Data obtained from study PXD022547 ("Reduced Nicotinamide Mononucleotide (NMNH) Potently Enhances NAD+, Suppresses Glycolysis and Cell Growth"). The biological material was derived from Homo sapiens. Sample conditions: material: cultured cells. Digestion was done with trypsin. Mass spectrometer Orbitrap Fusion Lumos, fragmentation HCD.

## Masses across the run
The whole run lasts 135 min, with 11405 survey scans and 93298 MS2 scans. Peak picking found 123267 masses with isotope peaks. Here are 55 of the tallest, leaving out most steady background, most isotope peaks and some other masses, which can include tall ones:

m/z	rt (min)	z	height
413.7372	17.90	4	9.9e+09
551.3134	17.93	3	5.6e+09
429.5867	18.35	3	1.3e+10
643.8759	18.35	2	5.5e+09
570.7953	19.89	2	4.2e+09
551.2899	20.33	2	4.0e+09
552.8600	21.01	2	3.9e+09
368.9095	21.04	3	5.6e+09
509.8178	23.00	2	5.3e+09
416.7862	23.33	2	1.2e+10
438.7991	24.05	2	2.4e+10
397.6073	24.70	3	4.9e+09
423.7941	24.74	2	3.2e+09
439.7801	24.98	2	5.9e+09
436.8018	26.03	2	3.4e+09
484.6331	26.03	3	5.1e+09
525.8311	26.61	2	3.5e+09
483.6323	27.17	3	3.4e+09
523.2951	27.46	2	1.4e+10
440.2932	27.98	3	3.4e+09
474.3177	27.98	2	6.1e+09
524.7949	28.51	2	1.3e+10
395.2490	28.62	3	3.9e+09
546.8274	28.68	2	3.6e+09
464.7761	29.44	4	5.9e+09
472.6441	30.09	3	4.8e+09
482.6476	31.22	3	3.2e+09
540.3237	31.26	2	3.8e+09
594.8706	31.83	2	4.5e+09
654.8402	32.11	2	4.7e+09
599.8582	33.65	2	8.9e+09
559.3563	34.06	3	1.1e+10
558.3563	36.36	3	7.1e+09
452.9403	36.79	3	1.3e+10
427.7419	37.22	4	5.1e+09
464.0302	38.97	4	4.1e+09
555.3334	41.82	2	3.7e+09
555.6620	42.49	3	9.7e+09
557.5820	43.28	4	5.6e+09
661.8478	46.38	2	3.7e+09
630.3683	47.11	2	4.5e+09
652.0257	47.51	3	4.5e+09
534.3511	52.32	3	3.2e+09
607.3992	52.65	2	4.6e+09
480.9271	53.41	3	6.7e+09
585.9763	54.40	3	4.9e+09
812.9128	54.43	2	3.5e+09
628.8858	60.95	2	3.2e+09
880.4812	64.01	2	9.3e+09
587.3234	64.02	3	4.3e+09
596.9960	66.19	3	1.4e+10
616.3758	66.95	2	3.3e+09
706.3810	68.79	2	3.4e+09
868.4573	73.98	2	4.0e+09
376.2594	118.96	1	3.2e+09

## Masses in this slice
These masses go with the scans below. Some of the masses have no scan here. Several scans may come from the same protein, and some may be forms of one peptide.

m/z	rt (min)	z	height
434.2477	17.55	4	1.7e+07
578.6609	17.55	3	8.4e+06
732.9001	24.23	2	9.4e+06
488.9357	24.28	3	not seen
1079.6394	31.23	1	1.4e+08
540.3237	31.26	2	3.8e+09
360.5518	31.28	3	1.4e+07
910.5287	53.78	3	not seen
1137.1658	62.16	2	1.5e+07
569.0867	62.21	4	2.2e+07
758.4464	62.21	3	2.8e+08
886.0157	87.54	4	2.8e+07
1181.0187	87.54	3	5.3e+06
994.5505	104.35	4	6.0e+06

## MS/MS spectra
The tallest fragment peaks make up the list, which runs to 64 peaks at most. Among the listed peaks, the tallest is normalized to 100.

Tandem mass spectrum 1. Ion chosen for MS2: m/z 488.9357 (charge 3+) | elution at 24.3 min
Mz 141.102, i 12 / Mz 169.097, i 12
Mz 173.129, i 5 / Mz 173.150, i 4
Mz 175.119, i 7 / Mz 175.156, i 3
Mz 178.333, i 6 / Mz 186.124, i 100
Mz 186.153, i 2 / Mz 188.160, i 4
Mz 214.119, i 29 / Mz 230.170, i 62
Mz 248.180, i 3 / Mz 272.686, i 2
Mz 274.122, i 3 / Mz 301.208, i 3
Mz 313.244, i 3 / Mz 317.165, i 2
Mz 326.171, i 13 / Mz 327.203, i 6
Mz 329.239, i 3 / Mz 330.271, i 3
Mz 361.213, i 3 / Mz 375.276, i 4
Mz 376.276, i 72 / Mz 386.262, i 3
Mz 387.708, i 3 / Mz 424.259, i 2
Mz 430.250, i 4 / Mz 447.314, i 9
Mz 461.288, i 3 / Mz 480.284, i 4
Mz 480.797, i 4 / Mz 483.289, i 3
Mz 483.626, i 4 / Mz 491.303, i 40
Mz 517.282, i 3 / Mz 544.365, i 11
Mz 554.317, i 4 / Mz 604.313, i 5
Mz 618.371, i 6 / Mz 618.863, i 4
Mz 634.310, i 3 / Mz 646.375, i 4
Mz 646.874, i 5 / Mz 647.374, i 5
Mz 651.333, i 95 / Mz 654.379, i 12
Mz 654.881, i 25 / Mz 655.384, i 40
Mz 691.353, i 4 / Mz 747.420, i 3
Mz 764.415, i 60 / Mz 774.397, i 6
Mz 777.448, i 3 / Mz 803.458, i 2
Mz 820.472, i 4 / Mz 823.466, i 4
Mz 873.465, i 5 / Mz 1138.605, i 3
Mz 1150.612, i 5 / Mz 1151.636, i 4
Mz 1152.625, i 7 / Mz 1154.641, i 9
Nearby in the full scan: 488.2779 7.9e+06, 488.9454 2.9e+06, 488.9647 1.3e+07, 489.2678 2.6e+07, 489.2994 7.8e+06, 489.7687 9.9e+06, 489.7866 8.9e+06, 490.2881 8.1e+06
Proposed sequence: [TMT6plex]-AESSSTEPAK[TMT6plex]
Estimated probability: 99%
From: Mismatch repair endonuclease PMS2 (PMS2, P54278) (or a close relative)
Peak identities: 230.17 -> tag ion, 272.69 -> y3(2+), 301.21 -> b1, 376.28 -> y1, 430.25 -> b2, 447.31 -> y2, 517.28 -> b3, 544.37 -> y3, 604.31 -> b4, 691.35 -> b5

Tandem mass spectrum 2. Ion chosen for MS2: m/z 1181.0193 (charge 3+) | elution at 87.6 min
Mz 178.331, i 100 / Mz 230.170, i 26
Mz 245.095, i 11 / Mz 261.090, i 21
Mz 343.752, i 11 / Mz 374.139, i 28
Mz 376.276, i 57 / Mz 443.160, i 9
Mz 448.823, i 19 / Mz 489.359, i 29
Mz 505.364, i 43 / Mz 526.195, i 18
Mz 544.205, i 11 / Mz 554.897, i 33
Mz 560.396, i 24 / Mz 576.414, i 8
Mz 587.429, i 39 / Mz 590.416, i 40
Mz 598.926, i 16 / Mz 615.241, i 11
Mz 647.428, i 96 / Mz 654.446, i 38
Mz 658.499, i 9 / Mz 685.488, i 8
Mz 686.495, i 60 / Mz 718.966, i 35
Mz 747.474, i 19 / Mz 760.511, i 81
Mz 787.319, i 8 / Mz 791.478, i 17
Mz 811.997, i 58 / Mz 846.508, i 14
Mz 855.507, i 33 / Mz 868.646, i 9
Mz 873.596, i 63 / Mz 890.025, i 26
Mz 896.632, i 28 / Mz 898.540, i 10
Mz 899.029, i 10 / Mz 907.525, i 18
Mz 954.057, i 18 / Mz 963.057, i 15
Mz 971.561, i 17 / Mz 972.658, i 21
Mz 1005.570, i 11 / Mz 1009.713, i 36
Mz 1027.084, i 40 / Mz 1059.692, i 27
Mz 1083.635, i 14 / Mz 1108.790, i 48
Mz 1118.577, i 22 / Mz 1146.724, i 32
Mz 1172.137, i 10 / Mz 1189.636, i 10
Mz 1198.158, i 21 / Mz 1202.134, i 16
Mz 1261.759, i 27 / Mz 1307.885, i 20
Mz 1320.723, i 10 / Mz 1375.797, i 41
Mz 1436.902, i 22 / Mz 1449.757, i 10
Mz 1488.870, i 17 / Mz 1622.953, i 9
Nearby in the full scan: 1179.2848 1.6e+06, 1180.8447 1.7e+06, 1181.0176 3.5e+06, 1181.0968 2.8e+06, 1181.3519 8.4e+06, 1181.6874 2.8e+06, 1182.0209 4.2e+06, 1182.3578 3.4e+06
Proposed sequence: [TMT6plex]-K[TMT6plex]VPILVAQEGESSQQLNDSSVIISALK[TMT6plex]
Estimated probability: 99%
From: Prostaglandin E synthase 2 (PTGES2, Q9H7Z7)
Peak identities: 230.17 -> tag ion, 343.75 -> b2(2+), 376.28 -> y1, 448.82 -> b4(2+), 489.36 -> y2, 505.36 -> b5(2+), 554.90 -> b6(2+), 560.40 -> y3, 587.43 -> b1, 590.42 -> b7(2+), 647.43 -> y4, 654.45 -> b8(2+), 658.50 -> a2, 686.50 -> b2, 718.97 -> b9(2+), 747.47 -> b10(2+), 760.51 -> y5, 812.00 -> b11(2+), 846.51 -> b12-18(2+), 855.51 -> b12(2+), 873.60 -> y6, 890.03 -> b13-18(2+), 896.63 -> b4, 899.03 -> b13(2+), 907.53 -> y15-18(2+), 954.06 -> b14-18(2+), 963.06 -> b14(2+), 972.66 -> y7, 1009.71 -> b5, 1027.08 -> b15(2+), 1059.69 -> y8, 1083.64 -> b16(2+), 1108.79 -> b6, 1146.72 -> y9, 1189.64 -> b18-17(2+), 1198.16 -> b18(2+), 1261.76 -> y10, 1307.89 -> b8, 1375.80 -> y11, 1436.90 -> b9, 1488.87 -> y12

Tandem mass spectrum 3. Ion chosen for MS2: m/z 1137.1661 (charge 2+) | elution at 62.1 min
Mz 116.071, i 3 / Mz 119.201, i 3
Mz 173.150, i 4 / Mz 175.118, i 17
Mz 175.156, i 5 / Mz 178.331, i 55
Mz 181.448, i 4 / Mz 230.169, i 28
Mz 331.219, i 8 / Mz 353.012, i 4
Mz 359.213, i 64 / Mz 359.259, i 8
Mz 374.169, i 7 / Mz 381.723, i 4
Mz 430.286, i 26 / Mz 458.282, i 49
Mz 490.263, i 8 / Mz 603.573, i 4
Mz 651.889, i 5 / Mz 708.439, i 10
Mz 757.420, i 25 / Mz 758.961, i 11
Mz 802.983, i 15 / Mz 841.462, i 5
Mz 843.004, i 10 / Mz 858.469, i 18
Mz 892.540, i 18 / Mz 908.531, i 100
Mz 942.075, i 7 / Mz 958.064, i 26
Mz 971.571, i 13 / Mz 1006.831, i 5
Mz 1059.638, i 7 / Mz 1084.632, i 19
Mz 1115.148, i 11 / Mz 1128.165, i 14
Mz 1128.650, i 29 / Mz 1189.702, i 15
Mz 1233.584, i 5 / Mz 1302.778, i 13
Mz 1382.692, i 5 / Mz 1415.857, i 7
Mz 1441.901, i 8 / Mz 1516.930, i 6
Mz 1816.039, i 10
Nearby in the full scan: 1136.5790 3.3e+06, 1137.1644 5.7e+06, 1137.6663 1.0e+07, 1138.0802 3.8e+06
Proposed sequence: [TMT6plex]-EVPNYK[TMT6plex]LITPAVVSER
Estimated probability: 99%
From: Small ribosomal subunit protein eS25 (RPS25, P62851)
Peak identities: 175.12 -> y1, 230.17 -> tag ion, 331.22 -> a1, 359.21 -> b1, 374.17 -> y3-17, 430.29 -> a2, 458.28 -> b2, 490.26 -> y4, 708.44 -> b8(2+), 757.42 -> y7, 758.96 -> b9(2+), 802.98 -> y12(2+), 843.00 -> b11(2+), 858.47 -> y8, 892.54 -> b12(2+), 908.53 -> y14(2+), 942.08 -> b13(2+), 958.06 -> y15(2+), 1084.63 -> y10, 1128.17 -> prec-18(2+), 1128.65 -> prec-17(2+), 1189.70 -> b6, 1302.78 -> b7, 1415.86 -> b8, 1441.90 -> y11, 1516.93 -> b9, 1816.04 -> y14

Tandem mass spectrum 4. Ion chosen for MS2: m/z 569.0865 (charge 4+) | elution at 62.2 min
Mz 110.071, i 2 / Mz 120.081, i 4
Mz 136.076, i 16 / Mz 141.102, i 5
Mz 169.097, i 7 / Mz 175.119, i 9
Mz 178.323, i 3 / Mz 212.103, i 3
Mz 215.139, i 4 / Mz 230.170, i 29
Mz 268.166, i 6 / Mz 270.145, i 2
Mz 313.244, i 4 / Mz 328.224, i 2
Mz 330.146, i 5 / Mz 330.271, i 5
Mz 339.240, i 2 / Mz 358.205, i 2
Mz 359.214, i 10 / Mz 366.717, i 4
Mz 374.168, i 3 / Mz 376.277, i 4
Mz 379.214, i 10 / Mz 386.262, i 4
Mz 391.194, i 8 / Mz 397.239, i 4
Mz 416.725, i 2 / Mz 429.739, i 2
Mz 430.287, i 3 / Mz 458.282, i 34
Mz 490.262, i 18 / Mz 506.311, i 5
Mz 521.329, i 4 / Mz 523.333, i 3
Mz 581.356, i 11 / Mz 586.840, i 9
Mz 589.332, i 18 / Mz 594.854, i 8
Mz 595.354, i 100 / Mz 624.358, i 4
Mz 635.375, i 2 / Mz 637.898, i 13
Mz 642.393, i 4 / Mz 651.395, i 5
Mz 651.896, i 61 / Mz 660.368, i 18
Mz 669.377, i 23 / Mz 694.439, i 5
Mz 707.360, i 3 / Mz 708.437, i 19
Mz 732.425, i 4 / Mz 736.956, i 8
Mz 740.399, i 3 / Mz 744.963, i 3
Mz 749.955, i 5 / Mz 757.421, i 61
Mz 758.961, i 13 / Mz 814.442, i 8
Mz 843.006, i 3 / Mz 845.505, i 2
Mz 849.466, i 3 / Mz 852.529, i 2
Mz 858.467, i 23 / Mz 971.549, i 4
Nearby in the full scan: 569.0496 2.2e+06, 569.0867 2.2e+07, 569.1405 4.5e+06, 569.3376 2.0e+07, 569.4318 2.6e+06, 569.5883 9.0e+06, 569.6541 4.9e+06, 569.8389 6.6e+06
Same neutral mass as scan 3, in a different charge state and at about the same time. Shared peaks include that scan's b2, b8(2+), b9(2+), b11(2+), y1, y4, y7 and y8.
Proposed sequence: [TMT6plex]-EVPNYK[TMT6plex]LITPAVVSER
Estimated probability: 99%
From: Small ribosomal subunit protein eS25 (RPS25, P62851)
Peak identities: 136.08 -> immonium Y, 141.10 -> internal PA-28, 169.10 -> internal PA, 175.12 -> y1, 212.10 -> internal PN, 215.14 -> internal IT, 230.17 -> tag ion, 268.17 -> internal PAV, 270.15 -> internal TPA, 328.22 -> internal LIT, 359.21 -> b1, 374.17 -> y3-17, 379.21 -> y7(2+), 391.19 -> y3, 429.74 -> y8(2+), 430.29 -> a2, 458.28 -> b2, 490.26 -> y4, 521.33 -> internal YK[TMT6plex], 586.84 -> b6-17(2+), 589.33 -> y5, 595.35 -> b6(2+), 635.38 -> internal NYK[TMT6plex], 651.90 -> b7(2+), 660.37 -> y6, 669.38 -> b4, 708.44 -> b8(2+), 732.43 -> internal PNYK[TMT6plex], 740.40 -> y7-17, 749.96 -> b9-18(2+), 757.42 -> y7, 758.96 -> b9(2+), 843.01 -> b11(2+), 845.51 -> internal PNYK[TMT6plex]L, 858.47 -> y8, 971.55 -> y9

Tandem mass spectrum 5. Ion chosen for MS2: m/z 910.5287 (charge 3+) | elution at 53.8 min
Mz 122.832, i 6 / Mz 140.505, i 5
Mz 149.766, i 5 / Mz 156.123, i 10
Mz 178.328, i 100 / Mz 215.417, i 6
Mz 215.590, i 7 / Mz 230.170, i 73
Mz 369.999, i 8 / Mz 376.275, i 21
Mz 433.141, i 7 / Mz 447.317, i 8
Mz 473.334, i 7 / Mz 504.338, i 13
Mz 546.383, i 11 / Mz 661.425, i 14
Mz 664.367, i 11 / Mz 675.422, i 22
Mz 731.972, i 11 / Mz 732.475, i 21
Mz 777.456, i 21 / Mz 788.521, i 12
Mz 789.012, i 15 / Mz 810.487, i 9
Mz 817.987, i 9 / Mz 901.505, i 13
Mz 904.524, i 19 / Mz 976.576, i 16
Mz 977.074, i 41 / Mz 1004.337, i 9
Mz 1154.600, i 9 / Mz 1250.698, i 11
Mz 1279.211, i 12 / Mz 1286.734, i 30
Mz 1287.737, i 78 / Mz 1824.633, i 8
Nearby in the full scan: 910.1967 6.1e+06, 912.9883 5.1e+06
Proposed sequence: [TMT6plex]-FK[TMT6plex]K[TMT6plex]EEILSSSDIC[Carbamidomethyl]QK[TMT6plex] picked at isotope +1
Estimated probability: 99%
From: Mismatch repair endonuclease PMS2 (PMS2, P54278)
Peak identities: 230.17 -> tag ion, 376.28 -> y1, 504.34 -> y2, 546.38 -> b3(2+), 664.37 -> y3, 675.42 -> b5(2+), 731.97 -> b6(2+), 732.48 -> b6(2+) iso1, 777.46 -> y4, 788.52 -> b7(2+), 904.52 -> prec-17(3+), 976.58 -> b11(2+), 977.07 -> b11(2+) iso1

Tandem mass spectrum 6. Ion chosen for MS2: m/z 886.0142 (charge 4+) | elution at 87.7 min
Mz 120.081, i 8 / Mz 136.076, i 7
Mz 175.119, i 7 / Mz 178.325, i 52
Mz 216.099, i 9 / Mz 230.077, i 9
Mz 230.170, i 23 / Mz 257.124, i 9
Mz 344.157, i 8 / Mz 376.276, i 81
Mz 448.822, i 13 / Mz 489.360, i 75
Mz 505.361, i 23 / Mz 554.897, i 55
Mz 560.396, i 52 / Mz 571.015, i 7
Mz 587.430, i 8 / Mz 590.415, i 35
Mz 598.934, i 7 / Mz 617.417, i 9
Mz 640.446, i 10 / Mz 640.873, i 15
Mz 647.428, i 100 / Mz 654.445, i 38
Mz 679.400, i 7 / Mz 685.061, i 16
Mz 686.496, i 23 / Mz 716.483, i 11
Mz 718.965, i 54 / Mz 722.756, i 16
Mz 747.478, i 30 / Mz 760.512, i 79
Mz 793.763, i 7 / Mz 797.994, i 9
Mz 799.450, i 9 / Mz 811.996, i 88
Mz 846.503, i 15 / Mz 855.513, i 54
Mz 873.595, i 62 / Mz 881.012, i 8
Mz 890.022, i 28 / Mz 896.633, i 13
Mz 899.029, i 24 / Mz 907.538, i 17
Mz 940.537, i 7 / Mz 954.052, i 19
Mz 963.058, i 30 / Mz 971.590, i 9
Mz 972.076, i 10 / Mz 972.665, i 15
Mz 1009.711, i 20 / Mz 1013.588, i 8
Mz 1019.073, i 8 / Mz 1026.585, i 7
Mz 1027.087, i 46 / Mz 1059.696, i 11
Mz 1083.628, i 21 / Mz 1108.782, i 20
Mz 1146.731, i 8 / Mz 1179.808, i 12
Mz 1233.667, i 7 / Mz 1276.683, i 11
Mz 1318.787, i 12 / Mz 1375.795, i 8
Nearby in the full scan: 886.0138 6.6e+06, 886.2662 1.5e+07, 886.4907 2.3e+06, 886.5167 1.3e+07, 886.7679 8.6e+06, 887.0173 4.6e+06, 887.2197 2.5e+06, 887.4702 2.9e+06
The same neutral mass as scan 2, in a different charge state and at about the same time. The peaks in common include scan 2's y3, y4, y5, y6, y7, y8, y9 and y11.
Proposed sequence: [TMT6plex]-K[TMT6plex]VPILVAQEGESSQQLNDSSVIISALK[TMT6plex]
Estimated probability: 99%
From: Prostaglandin E synthase 2 (PTGES2, Q9H7Z7)
Peak identities: 216.10 -> internal SQ, 230.08 -> internal ND, 230.17 -> tag ion, 257.12 -> internal QQ, 344.16 -> internal SQQ, 376.28 -> y1, 448.82 -> b4(2+), 489.36 -> y2, 505.36 -> b5(2+), 554.90 -> b6(2+), 560.40 -> y3, 587.43 -> b1, 590.42 -> b7(2+), 647.43 -> y4, 654.45 -> b8(2+), 679.40 -> y11-18(2+), 686.50 -> b2, 718.97 -> b9(2+), 747.48 -> b10(2+), 760.51 -> y5, 812.00 -> b11(2+), 846.50 -> b12-18(2+), 855.51 -> b12(2+), 873.60 -> y6, 890.02 -> b13-18(2+), 896.63 -> b4, 899.03 -> b13(2+), 954.05 -> b14-18(2+), 963.06 -> b14(2+), 972.67 -> y7, 1009.71 -> b5, 1027.09 -> b15(2+), 1059.70 -> y8, 1083.63 -> b16(2+), 1108.78 -> b6, 1146.73 -> y9, 1276.68 -> b20-17(2+), 1375.80 -> y11

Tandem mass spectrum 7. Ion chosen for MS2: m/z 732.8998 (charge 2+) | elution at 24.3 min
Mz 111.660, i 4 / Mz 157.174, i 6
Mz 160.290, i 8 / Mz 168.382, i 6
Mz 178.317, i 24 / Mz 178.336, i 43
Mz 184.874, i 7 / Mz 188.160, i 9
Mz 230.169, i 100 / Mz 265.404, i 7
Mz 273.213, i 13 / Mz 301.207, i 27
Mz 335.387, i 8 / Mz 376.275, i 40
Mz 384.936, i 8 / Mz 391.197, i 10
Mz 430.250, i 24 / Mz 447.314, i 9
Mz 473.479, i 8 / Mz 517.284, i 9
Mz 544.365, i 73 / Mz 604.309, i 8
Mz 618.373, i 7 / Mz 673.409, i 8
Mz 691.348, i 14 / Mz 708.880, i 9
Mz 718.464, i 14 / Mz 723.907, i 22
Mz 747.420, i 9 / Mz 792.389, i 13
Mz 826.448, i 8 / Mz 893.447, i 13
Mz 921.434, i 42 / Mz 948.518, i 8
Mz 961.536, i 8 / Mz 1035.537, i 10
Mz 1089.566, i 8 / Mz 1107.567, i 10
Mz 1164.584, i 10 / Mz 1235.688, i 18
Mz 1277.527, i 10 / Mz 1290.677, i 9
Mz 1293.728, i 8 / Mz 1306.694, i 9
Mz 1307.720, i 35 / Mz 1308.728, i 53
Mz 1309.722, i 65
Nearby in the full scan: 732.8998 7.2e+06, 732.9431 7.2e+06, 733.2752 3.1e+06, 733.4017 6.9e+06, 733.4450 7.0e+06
The same neutral mass as scan 1, in a different charge state and at about the same time. Recurring here: that scan's b1, b2, b3, b4, b5, y1, y2 and y3.
Proposed sequence: [TMT6plex]-AESSSTEPAK[TMT6plex]
Estimated probability: 99%
From: Mismatch repair endonuclease PMS2 (PMS2, P54278) (or a close relative)
Peak identities: 230.17 -> tag ion, 273.21 -> a1, 301.21 -> b1, 376.28 -> y1, 430.25 -> b2, 447.31 -> y2, 517.28 -> b3, 544.37 -> y3, 604.31 -> b4, 673.41 -> y4, 691.35 -> b5, 723.91 -> prec-18(2+), 792.39 -> b6, 921.43 -> b7, 948.52 -> y7, 1035.54 -> y8, 1164.58 -> y9

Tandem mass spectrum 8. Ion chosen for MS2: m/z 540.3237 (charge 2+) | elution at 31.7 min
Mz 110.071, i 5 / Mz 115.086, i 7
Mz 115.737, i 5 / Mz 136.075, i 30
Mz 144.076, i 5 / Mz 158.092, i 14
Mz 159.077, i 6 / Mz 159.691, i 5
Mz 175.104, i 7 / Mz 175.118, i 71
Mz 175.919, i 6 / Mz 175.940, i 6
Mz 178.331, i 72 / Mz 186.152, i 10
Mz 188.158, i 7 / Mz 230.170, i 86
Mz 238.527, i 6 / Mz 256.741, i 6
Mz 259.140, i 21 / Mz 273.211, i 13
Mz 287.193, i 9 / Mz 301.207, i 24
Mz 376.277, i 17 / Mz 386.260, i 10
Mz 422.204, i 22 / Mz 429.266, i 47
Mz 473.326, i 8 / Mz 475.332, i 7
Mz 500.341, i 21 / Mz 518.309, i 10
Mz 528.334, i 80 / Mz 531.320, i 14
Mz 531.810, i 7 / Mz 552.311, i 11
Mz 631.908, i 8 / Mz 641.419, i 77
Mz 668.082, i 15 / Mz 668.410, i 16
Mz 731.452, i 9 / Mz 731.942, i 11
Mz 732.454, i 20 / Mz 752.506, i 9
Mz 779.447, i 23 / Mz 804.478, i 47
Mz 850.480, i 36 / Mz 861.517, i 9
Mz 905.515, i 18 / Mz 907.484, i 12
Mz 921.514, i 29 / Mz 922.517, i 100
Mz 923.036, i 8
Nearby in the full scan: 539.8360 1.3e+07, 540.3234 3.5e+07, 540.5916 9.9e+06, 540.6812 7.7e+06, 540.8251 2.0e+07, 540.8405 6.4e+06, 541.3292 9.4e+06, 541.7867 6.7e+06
Proposed sequence: [TMT6plex]-AQVIYTR
Estimated probability: 99%
From: Small ribosomal subunit protein eS25 (RPS25, P62851)
Peak identities: 136.08 -> immonium Y, 158.09 -> y1-17, 175.12 -> y1, 230.17 -> tag ion, 259.14 -> y2-17, 273.21 -> a1, 301.21 -> b1, 422.20 -> y3-17, 429.27 -> b2, 500.34 -> a3, 528.33 -> b3, 531.32 -> prec-18(2+), 531.81 -> prec-17(2+), 552.31 -> y4, 641.42 -> b4, 779.45 -> y6, 804.48 -> b5, 905.52 -> b6

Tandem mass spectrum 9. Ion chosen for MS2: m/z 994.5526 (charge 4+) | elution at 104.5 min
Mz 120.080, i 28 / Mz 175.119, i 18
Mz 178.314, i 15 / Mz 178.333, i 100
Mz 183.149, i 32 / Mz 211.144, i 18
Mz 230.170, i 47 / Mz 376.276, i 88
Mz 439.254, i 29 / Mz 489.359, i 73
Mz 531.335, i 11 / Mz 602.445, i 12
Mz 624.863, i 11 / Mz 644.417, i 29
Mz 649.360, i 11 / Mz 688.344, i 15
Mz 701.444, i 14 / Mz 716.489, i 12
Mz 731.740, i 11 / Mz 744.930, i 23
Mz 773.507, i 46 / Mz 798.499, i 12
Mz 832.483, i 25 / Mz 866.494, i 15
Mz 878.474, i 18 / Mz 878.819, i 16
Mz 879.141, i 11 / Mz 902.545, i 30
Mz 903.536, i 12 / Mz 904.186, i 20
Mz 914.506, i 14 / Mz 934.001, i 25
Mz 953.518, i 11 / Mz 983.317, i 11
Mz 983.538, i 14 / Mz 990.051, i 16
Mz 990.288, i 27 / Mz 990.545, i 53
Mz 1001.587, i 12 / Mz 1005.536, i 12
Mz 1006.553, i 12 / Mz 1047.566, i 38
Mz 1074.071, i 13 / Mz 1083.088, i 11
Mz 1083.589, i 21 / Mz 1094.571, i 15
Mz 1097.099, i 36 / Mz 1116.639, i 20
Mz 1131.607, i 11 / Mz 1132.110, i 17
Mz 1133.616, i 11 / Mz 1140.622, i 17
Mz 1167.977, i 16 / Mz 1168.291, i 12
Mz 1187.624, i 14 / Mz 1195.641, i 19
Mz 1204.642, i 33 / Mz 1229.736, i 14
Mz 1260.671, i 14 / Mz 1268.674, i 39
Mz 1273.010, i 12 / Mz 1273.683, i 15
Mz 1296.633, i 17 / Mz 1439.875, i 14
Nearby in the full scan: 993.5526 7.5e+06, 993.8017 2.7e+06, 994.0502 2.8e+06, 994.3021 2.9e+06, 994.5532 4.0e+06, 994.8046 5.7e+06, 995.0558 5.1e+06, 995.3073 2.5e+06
Proposed sequence: [TMT6plex]-TSLIGMFDSDVNK[TMT6plex]LNVSQQPLLDVEGNLIK[TMT6plex]
Estimated probability: 99%
From: Mismatch repair endonuclease PMS2 (PMS2, P54278)
Peak identities: 120.08 -> immonium F, 183.15 -> internal PL-28, 211.14 -> internal PL, 230.17 -> tag ion, 376.28 -> y1, 439.25 -> internal PLLD, 489.36 -> y2, 531.34 -> b3, 602.45 -> y3, 644.42 -> b4, 701.44 -> b5, 716.49 -> y4, 773.51 -> y5, 832.48 -> b6, 902.55 -> y6, 934.00 -> b13(2+), 990.05 -> prec-18(4+), 990.29 -> prec-17(4+), 990.55 -> b14(2+), 1047.57 -> b15(2+), 1094.57 -> b8, 1097.10 -> b16(2+), 1116.64 -> y8, 1131.61 -> b17-18(2+), 1132.11 -> b17-17(2+), 1140.62 -> b17(2+), 1195.64 -> b18-18(2+), 1204.64 -> b18(2+), 1229.74 -> y9, 1268.67 -> b19(2+), 1296.63 -> b10, 1439.88 -> y11

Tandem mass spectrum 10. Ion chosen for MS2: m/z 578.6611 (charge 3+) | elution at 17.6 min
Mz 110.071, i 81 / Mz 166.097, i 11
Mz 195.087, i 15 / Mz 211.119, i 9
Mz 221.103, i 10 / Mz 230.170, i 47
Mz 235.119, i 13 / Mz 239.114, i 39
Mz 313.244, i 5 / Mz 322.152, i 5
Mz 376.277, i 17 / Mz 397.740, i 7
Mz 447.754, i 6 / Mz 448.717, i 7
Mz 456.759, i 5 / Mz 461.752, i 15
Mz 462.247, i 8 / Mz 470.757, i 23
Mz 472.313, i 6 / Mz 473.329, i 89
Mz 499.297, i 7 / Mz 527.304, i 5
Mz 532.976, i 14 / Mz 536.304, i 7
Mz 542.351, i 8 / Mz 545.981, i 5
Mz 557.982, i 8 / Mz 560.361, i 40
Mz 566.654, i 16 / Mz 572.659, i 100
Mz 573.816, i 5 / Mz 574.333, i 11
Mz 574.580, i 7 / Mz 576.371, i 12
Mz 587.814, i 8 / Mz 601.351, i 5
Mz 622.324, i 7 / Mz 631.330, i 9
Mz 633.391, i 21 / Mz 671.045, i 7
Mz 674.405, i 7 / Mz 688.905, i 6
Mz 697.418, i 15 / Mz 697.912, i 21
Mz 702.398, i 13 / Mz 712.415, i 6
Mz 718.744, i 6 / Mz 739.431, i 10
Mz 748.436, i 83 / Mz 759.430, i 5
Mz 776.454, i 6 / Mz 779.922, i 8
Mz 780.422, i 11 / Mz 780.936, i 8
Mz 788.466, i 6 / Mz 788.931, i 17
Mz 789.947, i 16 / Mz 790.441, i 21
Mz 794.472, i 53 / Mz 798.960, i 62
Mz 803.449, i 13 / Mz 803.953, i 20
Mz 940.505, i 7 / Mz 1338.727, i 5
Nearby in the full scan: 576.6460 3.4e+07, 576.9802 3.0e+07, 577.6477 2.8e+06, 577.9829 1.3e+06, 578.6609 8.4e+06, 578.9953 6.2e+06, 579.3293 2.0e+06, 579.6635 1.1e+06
Proposed sequence: HTTENK[TMT6plex]PHSPK[TMT6plex]
Estimated probability: 99%
From: Mismatch repair endonuclease PMS2 (PMS2, P54278) (or a close relative)
Peak identities: 110.07 -> immonium H, 211.12 -> a2, 221.10 -> b2-18, 230.17 -> tag ion, 235.12 -> internal PH, 239.11 -> b2, 322.15 -> b3-18, 376.28 -> y1, 397.74 -> y5(2+), 461.75 -> b6-18(2+), 462.25 -> b6-17(2+), 470.76 -> b6(2+), 473.33 -> y2, 499.30 -> y9(3+), 532.98 -> y10(3+), 542.35 -> y3-18, 560.36 -> y3, 572.66 -> prec-18(3+), 576.37 -> y6(2+), 587.81 -> b8(2+), 601.35 -> internal ENK[TMT6plex], 622.32 -> b9-18(2+), 631.33 -> b9(2+), 633.39 -> y7(2+), 688.91 -> y8-18(2+), 697.42 -> y4, 697.91 -> y8(2+), 702.40 -> internal TENK[TMT6plex], 739.43 -> y9-18(2+), 748.44 -> y9(2+), 790.44 -> y10-17(2+), 794.47 -> y5, 798.96 -> y10(2+), 940.51 -> b6

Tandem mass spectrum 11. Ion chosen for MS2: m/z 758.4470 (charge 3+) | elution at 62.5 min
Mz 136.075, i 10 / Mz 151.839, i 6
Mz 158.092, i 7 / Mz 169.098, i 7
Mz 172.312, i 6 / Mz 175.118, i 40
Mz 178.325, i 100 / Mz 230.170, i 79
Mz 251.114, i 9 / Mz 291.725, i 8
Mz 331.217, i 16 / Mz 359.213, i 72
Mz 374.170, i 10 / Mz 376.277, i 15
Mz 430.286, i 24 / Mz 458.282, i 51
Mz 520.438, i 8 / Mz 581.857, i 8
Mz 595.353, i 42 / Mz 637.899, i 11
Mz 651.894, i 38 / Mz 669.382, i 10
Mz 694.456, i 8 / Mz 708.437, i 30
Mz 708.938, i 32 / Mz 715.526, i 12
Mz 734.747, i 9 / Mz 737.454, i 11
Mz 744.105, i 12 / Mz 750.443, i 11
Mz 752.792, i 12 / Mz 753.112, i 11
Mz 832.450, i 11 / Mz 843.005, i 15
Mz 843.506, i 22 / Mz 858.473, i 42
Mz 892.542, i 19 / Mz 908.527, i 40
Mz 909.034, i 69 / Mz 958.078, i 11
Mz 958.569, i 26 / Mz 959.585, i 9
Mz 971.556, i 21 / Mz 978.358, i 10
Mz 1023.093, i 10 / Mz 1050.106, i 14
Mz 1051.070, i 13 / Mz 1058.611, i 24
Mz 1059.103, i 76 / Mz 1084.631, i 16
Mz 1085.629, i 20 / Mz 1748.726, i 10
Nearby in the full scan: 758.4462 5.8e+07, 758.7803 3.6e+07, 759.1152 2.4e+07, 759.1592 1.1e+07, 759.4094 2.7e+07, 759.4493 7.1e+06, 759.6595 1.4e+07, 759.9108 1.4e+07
The same neutral mass as scan 3, at another charge and at about the same time. Shared peaks include that scan's b8(2+), b11(2+), b12(2+), y1, y8, y10, y14(2+) and y15(2+).
Proposed sequence: [TMT6plex]-EVPNYK[TMT6plex]LITPAVVSER
Estimated probability: 99%
From: Small ribosomal subunit protein eS25 (RPS25, P62851)
Peak identities: 136.08 -> immonium Y, 158.09 -> y1-17, 169.10 -> internal PA, 175.12 -> y1, 230.17 -> tag ion, 331.22 -> a1, 359.21 -> b1, 374.17 -> y3-17, 430.29 -> a2, 458.28 -> b2, 595.35 -> b6(2+), 651.89 -> b7(2+), 669.38 -> b4, 708.44 -> b8(2+), 708.94 -> b8(2+) iso1, 750.44 -> b9-17(2+), 832.45 -> b5, 843.01 -> b11(2+), 843.51 -> b11(2+) iso1, 858.47 -> y8, 892.54 -> b12(2+), 908.53 -> y14(2+), 909.03 -> y14(2+) iso1, 958.08 -> y15(2+), 971.56 -> y9, 1050.11 -> b15(2+), 1084.63 -> y10, 1085.63 -> y10 iso1

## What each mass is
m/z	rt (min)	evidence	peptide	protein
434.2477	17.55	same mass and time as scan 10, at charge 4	HTTENK[TMT6plex]PHSPK[TMT6plex]	PMS2 (or a close relative)
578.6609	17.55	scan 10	HTTENK[TMT6plex]PHSPK[TMT6plex]	PMS2 (or a close relative)
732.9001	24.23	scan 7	[TMT6plex]-AESSSTEPAK[TMT6plex]	PMS2 (or a close relative)
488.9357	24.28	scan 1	[TMT6plex]-AESSSTEPAK[TMT6plex]	PMS2 (or a close relative)
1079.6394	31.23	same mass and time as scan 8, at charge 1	[TMT6plex]-AQVIYTR	RPS25
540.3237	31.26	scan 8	[TMT6plex]-AQVIYTR	RPS25
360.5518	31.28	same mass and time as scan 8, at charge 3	[TMT6plex]-AQVIYTR	RPS25
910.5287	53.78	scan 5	[TMT6plex]-FK[TMT6plex]K[TMT6plex]EEILSSSDIC[Carbamidomethyl]QK[TMT6plex] picked at isotope +1	PMS2
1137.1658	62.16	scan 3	[TMT6plex]-EVPNYK[TMT6plex]LITPAVVSER	RPS25
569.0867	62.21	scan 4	[TMT6plex]-EVPNYK[TMT6plex]LITPAVVSER	RPS25
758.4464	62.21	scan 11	[TMT6plex]-EVPNYK[TMT6plex]LITPAVVSER	RPS25
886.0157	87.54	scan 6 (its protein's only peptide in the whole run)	[TMT6plex]-K[TMT6plex]VPILVAQEGESSQQLNDSSVIISALK[TMT6plex]	PTGES2 (rests on one peptide)
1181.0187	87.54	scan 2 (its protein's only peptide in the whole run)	[TMT6plex]-K[TMT6plex]VPILVAQEGESSQQLNDSSVIISALK[TMT6plex]	PTGES2 (rests on one peptide)
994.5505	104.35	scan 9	[TMT6plex]-TSLIGMFDSDVNK[TMT6plex]LNVSQQPLLDVEGNLIK[TMT6plex]	PMS2

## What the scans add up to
- Scans 1, 5, 7, 9 and 10: 4 peptides of Mismatch repair endonuclease PMS2 (PMS2, P54278). These scans cover residues 4-13, 357-386, 428-438 and 579-593 of its 862 residues. 2 of the peptides could also come from a close relative.
- Scans 3, 4, 8 and 11: 2 peptides of Small ribosomal subunit protein eS25 (RPS25, P62851). These scans cover residues 61-76 and 105-111 of its 125 residues.